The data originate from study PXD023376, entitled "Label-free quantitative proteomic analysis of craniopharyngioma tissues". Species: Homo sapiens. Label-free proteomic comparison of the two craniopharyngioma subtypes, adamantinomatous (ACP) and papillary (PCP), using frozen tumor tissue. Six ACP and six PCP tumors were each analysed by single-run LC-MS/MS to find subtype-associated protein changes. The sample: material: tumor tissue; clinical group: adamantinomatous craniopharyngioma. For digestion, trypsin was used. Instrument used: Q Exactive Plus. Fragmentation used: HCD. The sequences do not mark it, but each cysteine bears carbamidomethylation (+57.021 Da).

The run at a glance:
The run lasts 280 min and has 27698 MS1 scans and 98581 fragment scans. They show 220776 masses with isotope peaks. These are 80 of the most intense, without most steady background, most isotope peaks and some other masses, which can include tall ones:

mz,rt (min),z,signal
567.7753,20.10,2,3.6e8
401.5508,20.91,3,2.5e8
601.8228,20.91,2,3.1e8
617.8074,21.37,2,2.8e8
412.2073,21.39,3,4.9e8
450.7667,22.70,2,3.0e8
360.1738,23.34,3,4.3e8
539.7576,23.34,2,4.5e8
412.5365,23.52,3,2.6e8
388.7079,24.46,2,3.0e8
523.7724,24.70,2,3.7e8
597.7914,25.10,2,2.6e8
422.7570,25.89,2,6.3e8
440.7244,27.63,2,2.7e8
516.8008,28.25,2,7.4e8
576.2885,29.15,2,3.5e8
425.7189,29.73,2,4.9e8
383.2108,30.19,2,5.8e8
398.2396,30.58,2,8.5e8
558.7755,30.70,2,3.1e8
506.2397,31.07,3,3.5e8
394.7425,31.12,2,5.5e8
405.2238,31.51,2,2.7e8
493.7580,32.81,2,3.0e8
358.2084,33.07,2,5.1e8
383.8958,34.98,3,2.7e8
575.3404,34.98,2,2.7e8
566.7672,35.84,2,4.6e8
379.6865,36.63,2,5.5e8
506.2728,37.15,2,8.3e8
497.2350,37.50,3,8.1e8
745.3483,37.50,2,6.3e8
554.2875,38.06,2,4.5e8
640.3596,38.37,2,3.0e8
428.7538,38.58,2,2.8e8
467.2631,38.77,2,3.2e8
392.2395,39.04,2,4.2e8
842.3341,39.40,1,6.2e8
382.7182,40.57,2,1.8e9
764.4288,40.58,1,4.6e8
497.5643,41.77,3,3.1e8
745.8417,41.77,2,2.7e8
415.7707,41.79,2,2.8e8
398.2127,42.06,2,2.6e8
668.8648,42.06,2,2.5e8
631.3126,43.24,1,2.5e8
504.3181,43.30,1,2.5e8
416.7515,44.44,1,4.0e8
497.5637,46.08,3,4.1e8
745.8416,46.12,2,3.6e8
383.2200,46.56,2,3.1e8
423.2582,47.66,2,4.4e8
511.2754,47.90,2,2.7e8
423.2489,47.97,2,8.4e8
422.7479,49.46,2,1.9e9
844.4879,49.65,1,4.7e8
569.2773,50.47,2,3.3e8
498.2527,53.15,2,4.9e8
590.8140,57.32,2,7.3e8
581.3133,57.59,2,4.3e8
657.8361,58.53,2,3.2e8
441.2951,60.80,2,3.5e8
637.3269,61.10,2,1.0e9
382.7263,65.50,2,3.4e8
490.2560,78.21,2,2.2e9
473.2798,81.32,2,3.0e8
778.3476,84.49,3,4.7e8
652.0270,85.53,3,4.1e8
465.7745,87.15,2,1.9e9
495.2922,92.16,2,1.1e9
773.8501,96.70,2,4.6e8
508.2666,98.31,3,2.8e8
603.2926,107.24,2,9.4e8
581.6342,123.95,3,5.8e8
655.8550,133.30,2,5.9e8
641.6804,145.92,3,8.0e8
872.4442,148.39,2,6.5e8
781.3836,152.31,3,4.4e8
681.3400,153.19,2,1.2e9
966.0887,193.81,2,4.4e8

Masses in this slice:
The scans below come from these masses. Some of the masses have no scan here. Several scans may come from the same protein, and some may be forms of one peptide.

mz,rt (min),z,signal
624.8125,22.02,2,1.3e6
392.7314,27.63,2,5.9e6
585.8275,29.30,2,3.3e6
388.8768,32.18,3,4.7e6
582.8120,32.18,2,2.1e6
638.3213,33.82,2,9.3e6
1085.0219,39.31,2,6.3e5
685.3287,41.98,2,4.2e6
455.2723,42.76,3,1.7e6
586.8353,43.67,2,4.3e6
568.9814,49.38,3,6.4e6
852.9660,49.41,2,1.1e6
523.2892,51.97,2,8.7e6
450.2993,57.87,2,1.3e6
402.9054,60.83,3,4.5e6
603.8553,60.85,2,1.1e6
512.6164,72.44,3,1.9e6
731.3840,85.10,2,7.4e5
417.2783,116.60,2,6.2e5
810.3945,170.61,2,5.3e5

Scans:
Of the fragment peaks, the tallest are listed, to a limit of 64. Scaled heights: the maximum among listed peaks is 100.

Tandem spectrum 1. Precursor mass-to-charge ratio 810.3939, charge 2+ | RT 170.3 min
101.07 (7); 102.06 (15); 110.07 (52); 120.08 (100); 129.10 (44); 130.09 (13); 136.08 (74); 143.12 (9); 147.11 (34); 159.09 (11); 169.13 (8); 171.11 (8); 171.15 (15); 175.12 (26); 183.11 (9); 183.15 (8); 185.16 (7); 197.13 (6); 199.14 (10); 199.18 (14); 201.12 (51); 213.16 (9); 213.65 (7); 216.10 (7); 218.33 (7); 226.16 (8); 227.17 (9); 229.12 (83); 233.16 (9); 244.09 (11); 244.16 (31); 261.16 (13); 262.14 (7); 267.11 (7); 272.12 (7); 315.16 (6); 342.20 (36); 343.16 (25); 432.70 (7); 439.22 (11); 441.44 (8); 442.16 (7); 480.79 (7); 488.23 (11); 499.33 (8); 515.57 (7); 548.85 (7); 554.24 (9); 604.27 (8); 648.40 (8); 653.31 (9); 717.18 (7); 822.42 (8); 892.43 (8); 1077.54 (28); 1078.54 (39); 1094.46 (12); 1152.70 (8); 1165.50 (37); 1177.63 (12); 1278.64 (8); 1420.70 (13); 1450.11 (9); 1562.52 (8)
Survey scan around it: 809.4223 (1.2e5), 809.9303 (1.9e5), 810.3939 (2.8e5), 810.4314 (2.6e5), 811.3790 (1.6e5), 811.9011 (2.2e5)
Best candidate: DLLIAYYDVDYEK
P(correct): 0.99
Source protein: Protein disulfide-isomerase A3 (PDIA3, P30101)
Peak annotations: 102.06 imm(E) | 129.10 y1-H2O | 130.09 y1-NH3 | 136.08 imm(Y) | 147.11 y1 | 201.12 a2 | 229.12 b2 | 342.20 b3 | 439.22 y3 | 554.24 y4 | 653.31 y5 | 1094.46 y8 | 1165.50 y9

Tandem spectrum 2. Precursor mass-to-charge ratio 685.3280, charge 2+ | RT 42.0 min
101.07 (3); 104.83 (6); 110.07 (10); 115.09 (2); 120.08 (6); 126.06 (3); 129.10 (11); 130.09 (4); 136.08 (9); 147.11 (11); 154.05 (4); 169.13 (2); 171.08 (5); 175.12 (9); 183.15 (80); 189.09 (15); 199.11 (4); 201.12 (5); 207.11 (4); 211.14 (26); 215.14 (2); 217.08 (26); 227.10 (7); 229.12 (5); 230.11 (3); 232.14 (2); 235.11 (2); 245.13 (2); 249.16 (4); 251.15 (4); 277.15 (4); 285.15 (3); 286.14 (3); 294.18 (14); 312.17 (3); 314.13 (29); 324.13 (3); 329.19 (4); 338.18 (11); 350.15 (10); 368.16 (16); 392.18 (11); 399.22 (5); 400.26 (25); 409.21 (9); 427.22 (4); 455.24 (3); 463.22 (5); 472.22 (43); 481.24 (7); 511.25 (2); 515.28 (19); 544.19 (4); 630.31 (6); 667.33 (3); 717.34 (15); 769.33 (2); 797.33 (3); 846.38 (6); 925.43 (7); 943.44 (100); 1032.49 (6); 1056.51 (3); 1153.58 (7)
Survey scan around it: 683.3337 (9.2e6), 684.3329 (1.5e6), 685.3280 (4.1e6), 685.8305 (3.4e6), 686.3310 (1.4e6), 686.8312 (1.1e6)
Best candidate: SEPIPESN[Deamidated]DGPVK
P(correct): 0.99
Source protein: Protein disulfide-isomerase A3 (PDIA3, P30101)
Peak annotations: 129.10 y1-H2O | 130.09 y1-NH3 | 147.11 y1 | 183.15 internal PI-CO | 189.09 a2 | 199.11 internal EP-CO | 211.14 internal PI | 217.08 b2 | 227.10 internal EP | 286.14 a3 | 314.13 b3 | 399.22 a4 | 400.26 y4 | 409.21 b4-H2O | 427.22 b4 | 472.22 y9²⁺ | 515.28 y5 | 544.19 internal PESN[Deamidated]D | 630.31 y6 | 717.34 y7 | 846.38 y8 | 925.43 y9-H2O | 943.44 y9 | 1056.51 y10 | 1153.58 y11

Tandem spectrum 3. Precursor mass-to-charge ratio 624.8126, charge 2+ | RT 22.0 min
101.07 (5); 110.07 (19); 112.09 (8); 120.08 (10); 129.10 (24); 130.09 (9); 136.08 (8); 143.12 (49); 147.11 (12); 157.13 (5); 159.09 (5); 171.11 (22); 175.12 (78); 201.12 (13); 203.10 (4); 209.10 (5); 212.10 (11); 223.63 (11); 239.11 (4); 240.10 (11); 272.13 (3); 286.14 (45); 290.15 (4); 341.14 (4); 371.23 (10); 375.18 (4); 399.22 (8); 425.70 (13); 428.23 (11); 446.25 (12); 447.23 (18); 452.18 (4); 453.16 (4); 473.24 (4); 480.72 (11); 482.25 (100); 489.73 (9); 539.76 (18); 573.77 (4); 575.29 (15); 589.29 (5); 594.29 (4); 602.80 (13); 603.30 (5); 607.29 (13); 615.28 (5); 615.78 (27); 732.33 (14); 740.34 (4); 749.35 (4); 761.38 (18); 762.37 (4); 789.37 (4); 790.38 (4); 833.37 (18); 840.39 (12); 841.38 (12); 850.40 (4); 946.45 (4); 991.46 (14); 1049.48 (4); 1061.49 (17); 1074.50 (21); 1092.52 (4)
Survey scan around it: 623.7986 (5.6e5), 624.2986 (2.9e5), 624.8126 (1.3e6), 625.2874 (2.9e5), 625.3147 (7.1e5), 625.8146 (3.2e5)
Best candidate: AVDITTSDRDR
P(correct): 0.99
Source protein: Sonic hedgehog protein (SHH, Q15465) (or a close relative)
Peak annotations: 112.09 imm(R-NH3) | 143.12 a2 | 171.11 b2 | 175.12 y1 | 203.10 internal TT | 272.13 y2-H2O | 286.14 b3 | 290.15 y2 | 371.23 a4 | 375.18 y6²⁺ | 399.22 b4 | 425.70 y7²⁺ | 428.23 y3-H2O | 446.25 y3 | 473.24 y8-H2O²⁺ | 482.25 y8²⁺ | 539.76 y9²⁺ | 589.29 y10²⁺ | 732.33 y6-NH3 | 749.35 y6 | 833.37 y7-NH3 | 850.40 y7 | 1061.49 y9-NH3 | 1074.50 b10

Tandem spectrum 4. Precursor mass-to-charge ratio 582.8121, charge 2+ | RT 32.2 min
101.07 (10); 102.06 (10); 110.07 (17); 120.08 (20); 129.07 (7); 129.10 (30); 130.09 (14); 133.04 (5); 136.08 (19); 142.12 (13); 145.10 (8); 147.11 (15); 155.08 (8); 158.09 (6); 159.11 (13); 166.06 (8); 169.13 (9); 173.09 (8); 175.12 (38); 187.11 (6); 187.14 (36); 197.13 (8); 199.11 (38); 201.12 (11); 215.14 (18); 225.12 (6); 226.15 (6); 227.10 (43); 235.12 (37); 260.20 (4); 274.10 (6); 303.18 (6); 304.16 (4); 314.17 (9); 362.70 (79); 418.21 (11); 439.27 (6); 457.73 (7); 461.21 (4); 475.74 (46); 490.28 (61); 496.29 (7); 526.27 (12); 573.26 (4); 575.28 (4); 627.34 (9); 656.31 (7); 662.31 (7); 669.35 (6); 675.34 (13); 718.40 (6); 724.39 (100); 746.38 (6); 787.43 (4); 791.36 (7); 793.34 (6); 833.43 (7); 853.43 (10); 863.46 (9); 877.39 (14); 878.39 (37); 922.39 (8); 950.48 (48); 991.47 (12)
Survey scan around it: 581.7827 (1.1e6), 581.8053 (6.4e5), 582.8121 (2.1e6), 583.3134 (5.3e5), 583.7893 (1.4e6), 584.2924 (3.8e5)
Best candidate: LTPEPHPAFR
P(correct): 0.99
Source protein: UDP-GlcNAc:betaGal beta-1,3-N-acetylglucosaminyltransferase 9 (B3GNT9, Q6UX72)
Peak annotations: 102.06 imm(E) | 110.07 imm(H) | 120.08 imm(F) | 158.09 y1-NH3 | 175.12 y1 | 187.14 a2 | 197.13 b2-H2O | 199.11 internal TP | 215.14 b2 | 227.10 internal PE | 235.12 internal PH | 314.17 y5²⁺ | 362.70 y6²⁺ | 418.21 y7-H2O²⁺ | 461.21 internal PEPH | 475.74 y8²⁺ | 490.28 y4 | 526.27 y9²⁺ | 627.34 y5 | 675.34 b6 | 724.39 y6 | 853.43 y7 | 950.48 y8

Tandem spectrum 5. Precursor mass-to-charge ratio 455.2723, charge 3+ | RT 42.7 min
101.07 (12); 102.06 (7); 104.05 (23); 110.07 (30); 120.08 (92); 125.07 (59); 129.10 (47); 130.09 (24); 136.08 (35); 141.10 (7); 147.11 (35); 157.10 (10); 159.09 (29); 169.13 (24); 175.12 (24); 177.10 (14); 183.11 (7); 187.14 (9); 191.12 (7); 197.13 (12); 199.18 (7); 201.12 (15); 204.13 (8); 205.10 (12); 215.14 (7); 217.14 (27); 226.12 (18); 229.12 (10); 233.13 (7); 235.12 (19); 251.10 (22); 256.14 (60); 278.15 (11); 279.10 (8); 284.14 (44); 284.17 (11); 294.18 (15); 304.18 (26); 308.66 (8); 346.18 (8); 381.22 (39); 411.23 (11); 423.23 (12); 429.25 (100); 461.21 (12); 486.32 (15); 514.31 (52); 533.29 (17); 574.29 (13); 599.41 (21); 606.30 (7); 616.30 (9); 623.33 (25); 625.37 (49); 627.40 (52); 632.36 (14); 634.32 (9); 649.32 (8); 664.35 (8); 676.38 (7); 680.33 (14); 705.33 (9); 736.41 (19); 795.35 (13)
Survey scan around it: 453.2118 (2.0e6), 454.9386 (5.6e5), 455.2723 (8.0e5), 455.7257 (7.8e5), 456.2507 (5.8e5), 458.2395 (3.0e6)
Best candidate: RFPLLINQPHK isolated at M+1
P(correct): 0.99
Source protein: UDP-GlcNAc:betaGal beta-1,3-N-acetylglucosaminyltransferase 9 (B3GNT9, Q6UX72)
Peak annotations: 101.07 imm(Q) | 110.07 imm(H) | 120.08 imm(F) | 129.10 y1-H2O | 130.09 y1-NH3 | 147.11 y1 | 191.12 y3²⁺ | 284.17 y2 | 304.18 b2 | 381.22 y3 | 486.32 a4 | 514.31 b4 | 606.30 y5-NH3 | 623.33 y5 | 627.40 b5 | 736.41 y6

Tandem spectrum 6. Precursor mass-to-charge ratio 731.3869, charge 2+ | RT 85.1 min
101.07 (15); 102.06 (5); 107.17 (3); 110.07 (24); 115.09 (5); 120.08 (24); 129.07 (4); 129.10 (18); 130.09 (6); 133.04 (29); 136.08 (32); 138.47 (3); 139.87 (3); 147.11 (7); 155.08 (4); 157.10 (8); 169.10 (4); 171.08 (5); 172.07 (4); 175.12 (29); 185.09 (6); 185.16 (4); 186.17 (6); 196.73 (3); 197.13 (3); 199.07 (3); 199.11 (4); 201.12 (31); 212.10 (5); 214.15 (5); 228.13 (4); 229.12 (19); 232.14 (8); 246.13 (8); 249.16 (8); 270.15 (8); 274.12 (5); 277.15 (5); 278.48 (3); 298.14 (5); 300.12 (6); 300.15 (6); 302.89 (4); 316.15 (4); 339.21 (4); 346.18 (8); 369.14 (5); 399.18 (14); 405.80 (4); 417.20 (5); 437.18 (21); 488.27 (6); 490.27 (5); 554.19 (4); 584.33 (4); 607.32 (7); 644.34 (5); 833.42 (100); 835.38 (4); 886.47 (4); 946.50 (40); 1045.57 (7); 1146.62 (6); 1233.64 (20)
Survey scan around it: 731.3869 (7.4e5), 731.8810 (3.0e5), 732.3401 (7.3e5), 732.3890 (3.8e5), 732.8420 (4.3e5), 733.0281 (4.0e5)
Best candidate: VESTVIPESTIMR
P(correct): 0.99
Source protein: A-kinase anchor protein 9 (AKAP9, Q99996)
Peak annotations: 102.06 imm(E) | 175.12 y1 | 201.12 a2 | 229.12 b2 | 298.14 b3-H2O | 316.15 b3 | 346.18 internal TIM | 399.18 b4-H2O | 417.20 b4 | 607.32 y5 | 833.42 y7 | 946.50 y8 | 1045.57 y9 | 1146.62 y10 | 1233.64 y11

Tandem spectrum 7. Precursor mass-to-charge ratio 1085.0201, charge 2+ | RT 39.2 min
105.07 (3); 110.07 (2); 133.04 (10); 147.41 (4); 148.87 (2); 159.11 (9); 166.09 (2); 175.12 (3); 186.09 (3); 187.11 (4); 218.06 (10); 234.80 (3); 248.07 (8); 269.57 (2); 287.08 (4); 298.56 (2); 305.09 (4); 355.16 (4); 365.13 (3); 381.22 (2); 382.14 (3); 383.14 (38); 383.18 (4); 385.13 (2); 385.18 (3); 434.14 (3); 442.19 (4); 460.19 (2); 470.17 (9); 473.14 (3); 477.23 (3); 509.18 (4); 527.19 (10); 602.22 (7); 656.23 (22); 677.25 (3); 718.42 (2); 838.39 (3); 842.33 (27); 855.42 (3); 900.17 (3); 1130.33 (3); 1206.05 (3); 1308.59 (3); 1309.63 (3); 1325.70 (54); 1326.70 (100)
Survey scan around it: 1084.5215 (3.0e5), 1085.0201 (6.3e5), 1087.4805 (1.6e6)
Best candidate: no peptide assigned

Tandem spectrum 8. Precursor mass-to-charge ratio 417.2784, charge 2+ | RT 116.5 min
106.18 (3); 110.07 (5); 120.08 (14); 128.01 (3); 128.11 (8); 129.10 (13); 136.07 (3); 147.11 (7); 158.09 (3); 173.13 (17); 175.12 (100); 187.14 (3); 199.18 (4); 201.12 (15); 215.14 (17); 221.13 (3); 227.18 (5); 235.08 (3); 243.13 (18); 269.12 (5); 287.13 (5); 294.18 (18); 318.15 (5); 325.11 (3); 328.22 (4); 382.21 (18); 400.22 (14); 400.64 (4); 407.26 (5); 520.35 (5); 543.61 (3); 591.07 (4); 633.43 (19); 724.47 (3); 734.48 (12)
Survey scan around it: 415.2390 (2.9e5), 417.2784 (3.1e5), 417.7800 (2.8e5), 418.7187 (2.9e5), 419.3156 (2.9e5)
Best candidate: VTLIIFK
P(correct): 0.85
Not ruled out: VTLLLFK (0.15)
Source protein: Dolichyldiphosphatase 1 (DOLPP1, Q86YN1) (or a close relative)
Peak annotations, taking the likeliest candidate: 120.08 imm(F) | 129.10 y1-H2O | 147.11 y1 | 173.13 a2 | 201.12 b2 | 294.18 y2 | 328.22 internal TLI | 407.26 y3 | 520.35 y4 | 633.43 y5 | 734.48 y6

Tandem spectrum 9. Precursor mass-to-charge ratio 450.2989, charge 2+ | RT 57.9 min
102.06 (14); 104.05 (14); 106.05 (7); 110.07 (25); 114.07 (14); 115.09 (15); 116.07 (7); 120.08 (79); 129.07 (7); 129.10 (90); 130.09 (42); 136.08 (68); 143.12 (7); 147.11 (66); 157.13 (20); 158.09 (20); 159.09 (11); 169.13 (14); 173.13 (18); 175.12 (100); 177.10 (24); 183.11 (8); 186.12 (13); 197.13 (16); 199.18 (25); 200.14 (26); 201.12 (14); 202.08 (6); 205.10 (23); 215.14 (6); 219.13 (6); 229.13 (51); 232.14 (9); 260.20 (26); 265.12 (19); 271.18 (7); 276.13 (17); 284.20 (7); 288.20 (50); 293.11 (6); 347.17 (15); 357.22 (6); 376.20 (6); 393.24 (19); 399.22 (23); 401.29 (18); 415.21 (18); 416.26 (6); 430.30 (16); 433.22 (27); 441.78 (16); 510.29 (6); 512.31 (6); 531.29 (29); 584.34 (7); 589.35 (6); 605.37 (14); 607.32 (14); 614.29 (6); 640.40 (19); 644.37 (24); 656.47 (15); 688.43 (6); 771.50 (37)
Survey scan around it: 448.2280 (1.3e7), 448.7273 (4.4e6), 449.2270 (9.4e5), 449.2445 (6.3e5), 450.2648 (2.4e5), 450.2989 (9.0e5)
Best candidate: KDLLGIIK
P(correct): 0.99
Source protein: Small ribosomal subunit protein mS31 (MRPS31, Q92665)
Peak annotations: 129.10 y1-H2O | 130.09 y1-NH3 | 147.11 y1 | 260.20 y2 | 357.22 b3 | 430.30 y4 | 441.78 precursor-NH3²⁺ | 510.29 b5-NH3 | 640.40 b6 | 656.47 y6 | 771.50 y7

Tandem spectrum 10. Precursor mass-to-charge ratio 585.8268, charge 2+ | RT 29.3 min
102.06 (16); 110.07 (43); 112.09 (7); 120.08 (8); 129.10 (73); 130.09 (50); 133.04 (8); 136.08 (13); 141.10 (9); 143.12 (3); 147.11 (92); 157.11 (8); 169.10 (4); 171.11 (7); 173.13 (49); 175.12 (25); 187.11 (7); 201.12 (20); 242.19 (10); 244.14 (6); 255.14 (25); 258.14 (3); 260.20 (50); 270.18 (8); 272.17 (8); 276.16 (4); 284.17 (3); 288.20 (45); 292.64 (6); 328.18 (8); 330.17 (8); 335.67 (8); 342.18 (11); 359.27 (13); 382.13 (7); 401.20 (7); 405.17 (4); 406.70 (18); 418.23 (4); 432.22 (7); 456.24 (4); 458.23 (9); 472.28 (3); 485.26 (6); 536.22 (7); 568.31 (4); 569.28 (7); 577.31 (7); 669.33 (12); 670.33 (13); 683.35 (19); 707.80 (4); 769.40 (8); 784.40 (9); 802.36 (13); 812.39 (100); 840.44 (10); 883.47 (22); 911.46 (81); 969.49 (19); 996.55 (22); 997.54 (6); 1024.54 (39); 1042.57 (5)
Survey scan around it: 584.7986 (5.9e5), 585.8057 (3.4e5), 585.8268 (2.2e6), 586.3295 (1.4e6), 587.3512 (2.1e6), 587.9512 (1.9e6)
Best candidate: RSPQDVEVLK
P(correct): 0.99
Source protein: A-kinase anchor protein 9 (AKAP9, Q99996)
Peak annotations: 102.06 imm(E) | 112.09 imm(R-NH3) | 129.10 y1-H2O | 130.09 y1-NH3 | 147.11 y1 | 242.19 y2-H2O | 244.14 b2 | 260.20 y2 | 292.64 b5²⁺ | 342.18 b6²⁺ | 359.27 y3 | 406.70 b7²⁺ | 577.31 precursor-NH3²⁺ | 683.35 b6 | 784.40 a7 | 812.39 b7 | 883.47 a8 | 911.46 b8 | 996.55 a9 | 1024.54 b9

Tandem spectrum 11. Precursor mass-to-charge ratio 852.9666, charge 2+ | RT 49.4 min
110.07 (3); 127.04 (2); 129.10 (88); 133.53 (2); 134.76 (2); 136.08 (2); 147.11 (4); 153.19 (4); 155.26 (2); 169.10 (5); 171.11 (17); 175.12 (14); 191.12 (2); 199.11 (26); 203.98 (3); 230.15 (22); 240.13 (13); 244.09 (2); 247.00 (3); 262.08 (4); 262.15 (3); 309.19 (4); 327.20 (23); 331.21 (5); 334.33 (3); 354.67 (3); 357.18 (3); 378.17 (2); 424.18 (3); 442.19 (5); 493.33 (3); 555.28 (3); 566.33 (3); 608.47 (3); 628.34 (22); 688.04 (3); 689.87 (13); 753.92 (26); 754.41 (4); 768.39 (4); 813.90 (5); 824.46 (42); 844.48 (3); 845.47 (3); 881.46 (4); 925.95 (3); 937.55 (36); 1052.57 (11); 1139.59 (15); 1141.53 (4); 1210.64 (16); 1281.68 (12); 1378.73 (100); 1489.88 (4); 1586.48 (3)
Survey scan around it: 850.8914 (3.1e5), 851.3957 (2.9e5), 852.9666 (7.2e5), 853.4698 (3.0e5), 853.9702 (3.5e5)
Best candidate: PTKPAASDLPVPAEGVR
P(correct): 0.99
Source protein: Caldesmon (CALD1, Q05682)
Peak annotations: 169.10 internal PA | 171.11 a2 | 175.12 y1 | 199.11 b2 | 230.15 internal TK | 240.13 internal PAA | 309.19 b3-H2O | 327.20 b3 | 331.21 y3 | 357.18 internal AEGV | 442.19 internal PAASD | 555.28 internal PAASDL | 566.33 b6 | 628.34 y6 | 689.87 y14²⁺ | 753.92 y15²⁺ | 768.39 b8 | 824.46 y8 | 881.46 b9 | 937.55 y9 | 1052.57 y10 | 1139.59 y11 | 1210.64 y12 | 1281.68 y13 | 1378.73 y14

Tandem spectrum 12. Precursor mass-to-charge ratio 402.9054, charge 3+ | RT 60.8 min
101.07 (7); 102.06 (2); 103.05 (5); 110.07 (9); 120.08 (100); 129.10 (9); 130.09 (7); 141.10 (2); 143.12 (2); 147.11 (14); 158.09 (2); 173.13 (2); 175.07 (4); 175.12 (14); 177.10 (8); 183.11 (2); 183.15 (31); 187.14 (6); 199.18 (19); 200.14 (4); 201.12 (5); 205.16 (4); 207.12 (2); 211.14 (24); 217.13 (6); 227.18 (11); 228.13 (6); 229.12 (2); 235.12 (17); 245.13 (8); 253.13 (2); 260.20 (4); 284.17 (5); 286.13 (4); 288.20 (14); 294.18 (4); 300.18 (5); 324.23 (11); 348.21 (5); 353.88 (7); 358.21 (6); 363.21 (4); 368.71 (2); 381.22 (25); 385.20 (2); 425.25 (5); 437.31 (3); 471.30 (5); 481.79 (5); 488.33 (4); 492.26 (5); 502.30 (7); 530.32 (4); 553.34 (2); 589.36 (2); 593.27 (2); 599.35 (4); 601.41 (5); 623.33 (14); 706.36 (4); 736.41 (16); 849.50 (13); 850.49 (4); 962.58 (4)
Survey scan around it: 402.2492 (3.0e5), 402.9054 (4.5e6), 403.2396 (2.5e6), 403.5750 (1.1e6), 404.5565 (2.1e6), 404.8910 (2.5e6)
Best candidate: FPLLINQPHK
P(correct): 0.99
Source protein: UDP-GlcNAc:betaGal beta-1,3-N-acetylglucosaminyltransferase 9 (B3GNT9, Q6UX72)
Peak annotations: 101.07 imm(Q) | 110.07 imm(H) | 120.08 imm(F) | 129.10 y1-H2O | 130.09 y1-NH3 | 147.11 y1 | 183.15 internal PL-CO | 199.18 internal LL-CO | 200.14 internal IN-CO | 207.12 internal PH-CO | 211.14 internal PL | 217.13 a2 | 227.18 internal LL | 228.13 internal IN | 235.12 internal PH | 245.13 b2 | 284.17 y2 | 324.23 internal PLL | 353.88 y9³⁺ | 358.21 b3 | 363.21 y3-H2O | 368.71 y6²⁺ | 381.22 y3 | 425.25 y7²⁺ | 437.31 internal PLLI | 471.30 b4 | 481.79 y8²⁺ | 492.26 y4-NH3 | 530.32 y9²⁺ | 623.33 y5 | 736.41 y6 | 849.50 y7 | 962.58 y8

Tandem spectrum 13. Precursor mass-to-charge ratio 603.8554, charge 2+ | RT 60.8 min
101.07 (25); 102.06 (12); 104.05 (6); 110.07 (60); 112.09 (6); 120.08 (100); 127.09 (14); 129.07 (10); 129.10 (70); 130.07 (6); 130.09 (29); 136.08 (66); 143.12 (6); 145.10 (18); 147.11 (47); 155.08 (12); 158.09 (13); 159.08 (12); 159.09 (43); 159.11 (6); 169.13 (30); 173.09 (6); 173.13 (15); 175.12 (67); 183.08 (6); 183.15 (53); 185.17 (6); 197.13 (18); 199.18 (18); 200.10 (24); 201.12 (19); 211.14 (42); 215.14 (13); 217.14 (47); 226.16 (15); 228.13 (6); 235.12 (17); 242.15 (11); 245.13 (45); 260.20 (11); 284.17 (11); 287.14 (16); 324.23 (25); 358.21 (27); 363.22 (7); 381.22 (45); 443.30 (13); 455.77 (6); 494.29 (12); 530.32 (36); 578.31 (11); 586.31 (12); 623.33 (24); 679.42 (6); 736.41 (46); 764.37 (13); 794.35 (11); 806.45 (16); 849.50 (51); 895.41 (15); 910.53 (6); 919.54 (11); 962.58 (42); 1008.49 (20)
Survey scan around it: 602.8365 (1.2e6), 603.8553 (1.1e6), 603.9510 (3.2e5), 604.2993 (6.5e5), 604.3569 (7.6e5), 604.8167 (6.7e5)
Same neutral mass as scan 12, in a different charge state and at about the same time. Recurring here: that scan's y1, y2, y3, y5, y6, y7, y8 and y9²⁺.
Best candidate: FPLLINQPHK
P(correct): 0.99
Source protein: UDP-GlcNAc:betaGal beta-1,3-N-acetylglucosaminyltransferase 9 (B3GNT9, Q6UX72)
Peak annotations: 101.07 imm(Q) | 110.07 imm(H) | 120.08 imm(F) | 129.10 y1-H2O | 130.09 y1-NH3 | 147.11 y1 | 183.15 internal PL-CO | 211.14 internal PL | 217.14 a2 | 228.13 internal IN | 235.12 internal PH | 245.13 b2 | 284.17 y2 | 324.23 internal PLL | 358.21 b3 | 363.22 y3-H2O | 381.22 y3 | 530.32 y9²⁺ | 623.33 y5 | 679.42 internal PLLINQ | 736.41 y6 | 849.50 y7 | 962.58 y8
Likely interfering peptide: AQLMADFQAGR (2+, m/z 604.30): 175.12 y1 | 200.10 b2 | 578.31 y5 | 764.37 y7 | 895.41 y8 | 1008.49 y9

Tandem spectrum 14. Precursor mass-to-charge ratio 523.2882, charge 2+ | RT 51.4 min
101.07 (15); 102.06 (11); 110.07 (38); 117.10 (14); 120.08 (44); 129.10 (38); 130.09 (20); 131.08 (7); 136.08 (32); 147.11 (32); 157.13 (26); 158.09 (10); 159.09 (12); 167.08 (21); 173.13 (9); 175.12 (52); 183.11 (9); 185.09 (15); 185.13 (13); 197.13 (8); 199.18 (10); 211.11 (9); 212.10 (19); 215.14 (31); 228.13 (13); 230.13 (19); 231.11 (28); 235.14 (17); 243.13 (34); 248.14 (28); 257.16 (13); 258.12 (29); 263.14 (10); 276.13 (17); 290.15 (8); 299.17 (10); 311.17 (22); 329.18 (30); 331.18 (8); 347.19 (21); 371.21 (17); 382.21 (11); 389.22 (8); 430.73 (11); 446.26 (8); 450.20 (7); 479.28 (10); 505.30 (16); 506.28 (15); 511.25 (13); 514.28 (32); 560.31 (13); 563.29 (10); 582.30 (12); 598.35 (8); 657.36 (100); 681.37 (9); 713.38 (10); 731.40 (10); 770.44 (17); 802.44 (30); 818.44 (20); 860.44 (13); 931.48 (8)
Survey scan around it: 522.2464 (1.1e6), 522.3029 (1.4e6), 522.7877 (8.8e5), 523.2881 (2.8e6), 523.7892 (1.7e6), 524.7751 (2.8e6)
Best candidate: QFIPNVAEK
P(correct): 0.99
Source protein: Sonic hedgehog protein (SHH, Q15465)
Peak annotations: 101.07 a1 | 102.06 imm(E) | 120.08 imm(F) | 129.10 y1-H2O | 130.09 y1-NH3 | 147.11 y1 | 248.14 a2 | 258.12 b2-H2O | 276.13 b2 | 311.17 internal PNV | 329.18 y6²⁺ | 347.19 y3 | 371.21 b3-H2O | 382.21 internal PNVA | 389.22 b3 | 446.26 y4 | 511.25 internal PNVAE | 514.28 precursor-H2O²⁺ | 560.31 y5 | 582.30 b5-H2O | 657.36 y6 | 681.37 b6-H2O | 770.44 y7

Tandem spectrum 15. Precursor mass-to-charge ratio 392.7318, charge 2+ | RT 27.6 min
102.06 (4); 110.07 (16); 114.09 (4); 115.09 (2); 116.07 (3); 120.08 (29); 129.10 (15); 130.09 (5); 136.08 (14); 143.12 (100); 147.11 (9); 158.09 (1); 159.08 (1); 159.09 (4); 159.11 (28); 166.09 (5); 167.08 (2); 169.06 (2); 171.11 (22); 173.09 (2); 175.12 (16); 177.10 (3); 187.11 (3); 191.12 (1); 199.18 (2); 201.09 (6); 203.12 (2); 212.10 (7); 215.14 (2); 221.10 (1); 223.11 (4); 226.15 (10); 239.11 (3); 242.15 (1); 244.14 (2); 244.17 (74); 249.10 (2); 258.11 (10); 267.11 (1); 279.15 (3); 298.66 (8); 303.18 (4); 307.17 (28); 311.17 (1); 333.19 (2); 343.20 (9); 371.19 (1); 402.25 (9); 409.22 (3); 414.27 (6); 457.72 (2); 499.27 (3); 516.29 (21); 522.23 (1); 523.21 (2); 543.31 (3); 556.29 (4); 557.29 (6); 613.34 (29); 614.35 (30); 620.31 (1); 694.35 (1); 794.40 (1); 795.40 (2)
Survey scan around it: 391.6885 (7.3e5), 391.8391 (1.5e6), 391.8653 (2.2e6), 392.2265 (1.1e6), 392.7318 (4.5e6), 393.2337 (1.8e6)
Best candidate: AVAEGIPK
P(correct): 0.99
Source protein: Methylmalonyl-CoA mutase, mitochondrial (MMUT, P22033)
Peak annotations: 102.06 imm(E) | 129.10 y1-H2O | 130.09 y1-NH3 | 143.12 a2 | 147.11 y1 | 171.11 b2 | 173.09 internal AE-CO | 201.09 internal AE | 226.15 y2-H2O | 242.15 b3 | 244.17 y2 | 258.11 internal AEG | 343.20 a4 | 371.19 b4 | 414.27 y4 | 543.31 y5 | 614.35 y6

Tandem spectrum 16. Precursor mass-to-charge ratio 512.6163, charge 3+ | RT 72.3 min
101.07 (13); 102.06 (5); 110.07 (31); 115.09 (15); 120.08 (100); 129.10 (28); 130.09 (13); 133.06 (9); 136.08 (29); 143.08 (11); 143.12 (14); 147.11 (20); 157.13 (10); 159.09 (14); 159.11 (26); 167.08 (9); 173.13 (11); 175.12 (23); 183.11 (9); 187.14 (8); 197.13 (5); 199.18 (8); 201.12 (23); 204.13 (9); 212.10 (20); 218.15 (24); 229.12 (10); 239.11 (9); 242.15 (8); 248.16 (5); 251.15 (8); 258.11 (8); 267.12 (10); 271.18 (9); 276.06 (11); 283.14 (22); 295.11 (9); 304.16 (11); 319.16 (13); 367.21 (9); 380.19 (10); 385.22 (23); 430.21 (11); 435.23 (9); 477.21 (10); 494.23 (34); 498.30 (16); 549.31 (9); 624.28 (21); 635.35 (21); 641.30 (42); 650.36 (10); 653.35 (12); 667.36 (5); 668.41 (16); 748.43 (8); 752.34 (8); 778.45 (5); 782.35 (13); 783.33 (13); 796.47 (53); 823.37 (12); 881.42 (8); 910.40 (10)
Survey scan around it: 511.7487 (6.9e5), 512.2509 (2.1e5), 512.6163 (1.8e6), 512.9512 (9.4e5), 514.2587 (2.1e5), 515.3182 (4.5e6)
Best candidate: PNPANFVGAGIIHTK
P(correct): 0.99
Source protein: AP-2 complex subunit alpha-2 (AP2A2, O94973)
Peak annotations: 110.07 imm(H) | 120.08 imm(F) | 129.10 y1-H2O | 130.09 y1-NH3 | 147.11 y1 | 212.10 b2 | 239.11 internal HT | 242.15 internal AGI | 248.16 y2 | 251.15 internal IH | 283.14 internal NPA | 367.21 y3-H2O | 380.19 b4 | 385.22 y3 | 430.21 internal PANF | 477.21 b5-NH3 | 494.23 b5 | 498.30 y4 | 624.28 b6-NH3 | 641.30 b6 | 668.41 y6 | 778.45 y8-H2O | 796.47 y8

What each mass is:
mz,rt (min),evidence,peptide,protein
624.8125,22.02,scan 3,AVDITTSDRDR,SHH (or a close relative)
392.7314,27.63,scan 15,AVAEGIPK,MMUT
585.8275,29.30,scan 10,RSPQDVEVLK,AKAP9
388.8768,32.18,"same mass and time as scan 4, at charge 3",LTPEPHPAFR,B3GNT9
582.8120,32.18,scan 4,LTPEPHPAFR,B3GNT9
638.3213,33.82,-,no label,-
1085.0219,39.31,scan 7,no label,-
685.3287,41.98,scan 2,SEPIPESN[Deamidated]DGPVK,PDIA3
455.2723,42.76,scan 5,RFPLLINQPHK isolated at M+1,B3GNT9
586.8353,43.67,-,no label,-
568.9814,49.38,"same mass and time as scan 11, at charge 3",PTKPAASDLPVPAEGVR,CALD1
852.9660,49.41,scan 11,PTKPAASDLPVPAEGVR,CALD1
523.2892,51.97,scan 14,QFIPNVAEK,SHH
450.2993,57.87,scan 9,KDLLGIIK,MRPS31
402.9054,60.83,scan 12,FPLLINQPHK,B3GNT9
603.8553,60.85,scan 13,FPLLINQPHK,B3GNT9
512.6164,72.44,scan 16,PNPANFVGAGIIHTK,AP2A2
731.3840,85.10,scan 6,VESTVIPESTIMR,AKAP9
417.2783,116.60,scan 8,VTLIIFK,DOLPP1 (or a close relative)
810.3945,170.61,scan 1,DLLIAYYDVDYEK,PDIA3

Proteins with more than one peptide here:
- Scans 1 and 2: 2 peptides of Protein disulfide-isomerase A3 (PDIA3, P30101). These scans cover residues 259-271 and 367-379 of its 505 residues.
- Scans 3 and 14: 2 peptides of Sonic hedgehog protein (SHH, Q15465). These scans cover residues 46-54 and 145-155 of its 462 residues. 1 of the peptides could also come from a close relative.
- Scans 4, 5, 12 and 13: 3 peptides of UDP-GlcNAc:betaGal beta-1,3-N-acetylglucosaminyltransferase 9 (B3GNT9, Q6UX72). These scans cover residues 95-105 and 328-337 of its 402 residues.
- Scans 6 and 10: 2 peptides of A-kinase anchor protein 9 (AKAP9, Q99996). These scans cover residues 73-85 and 2664-2673 of its 3907 residues.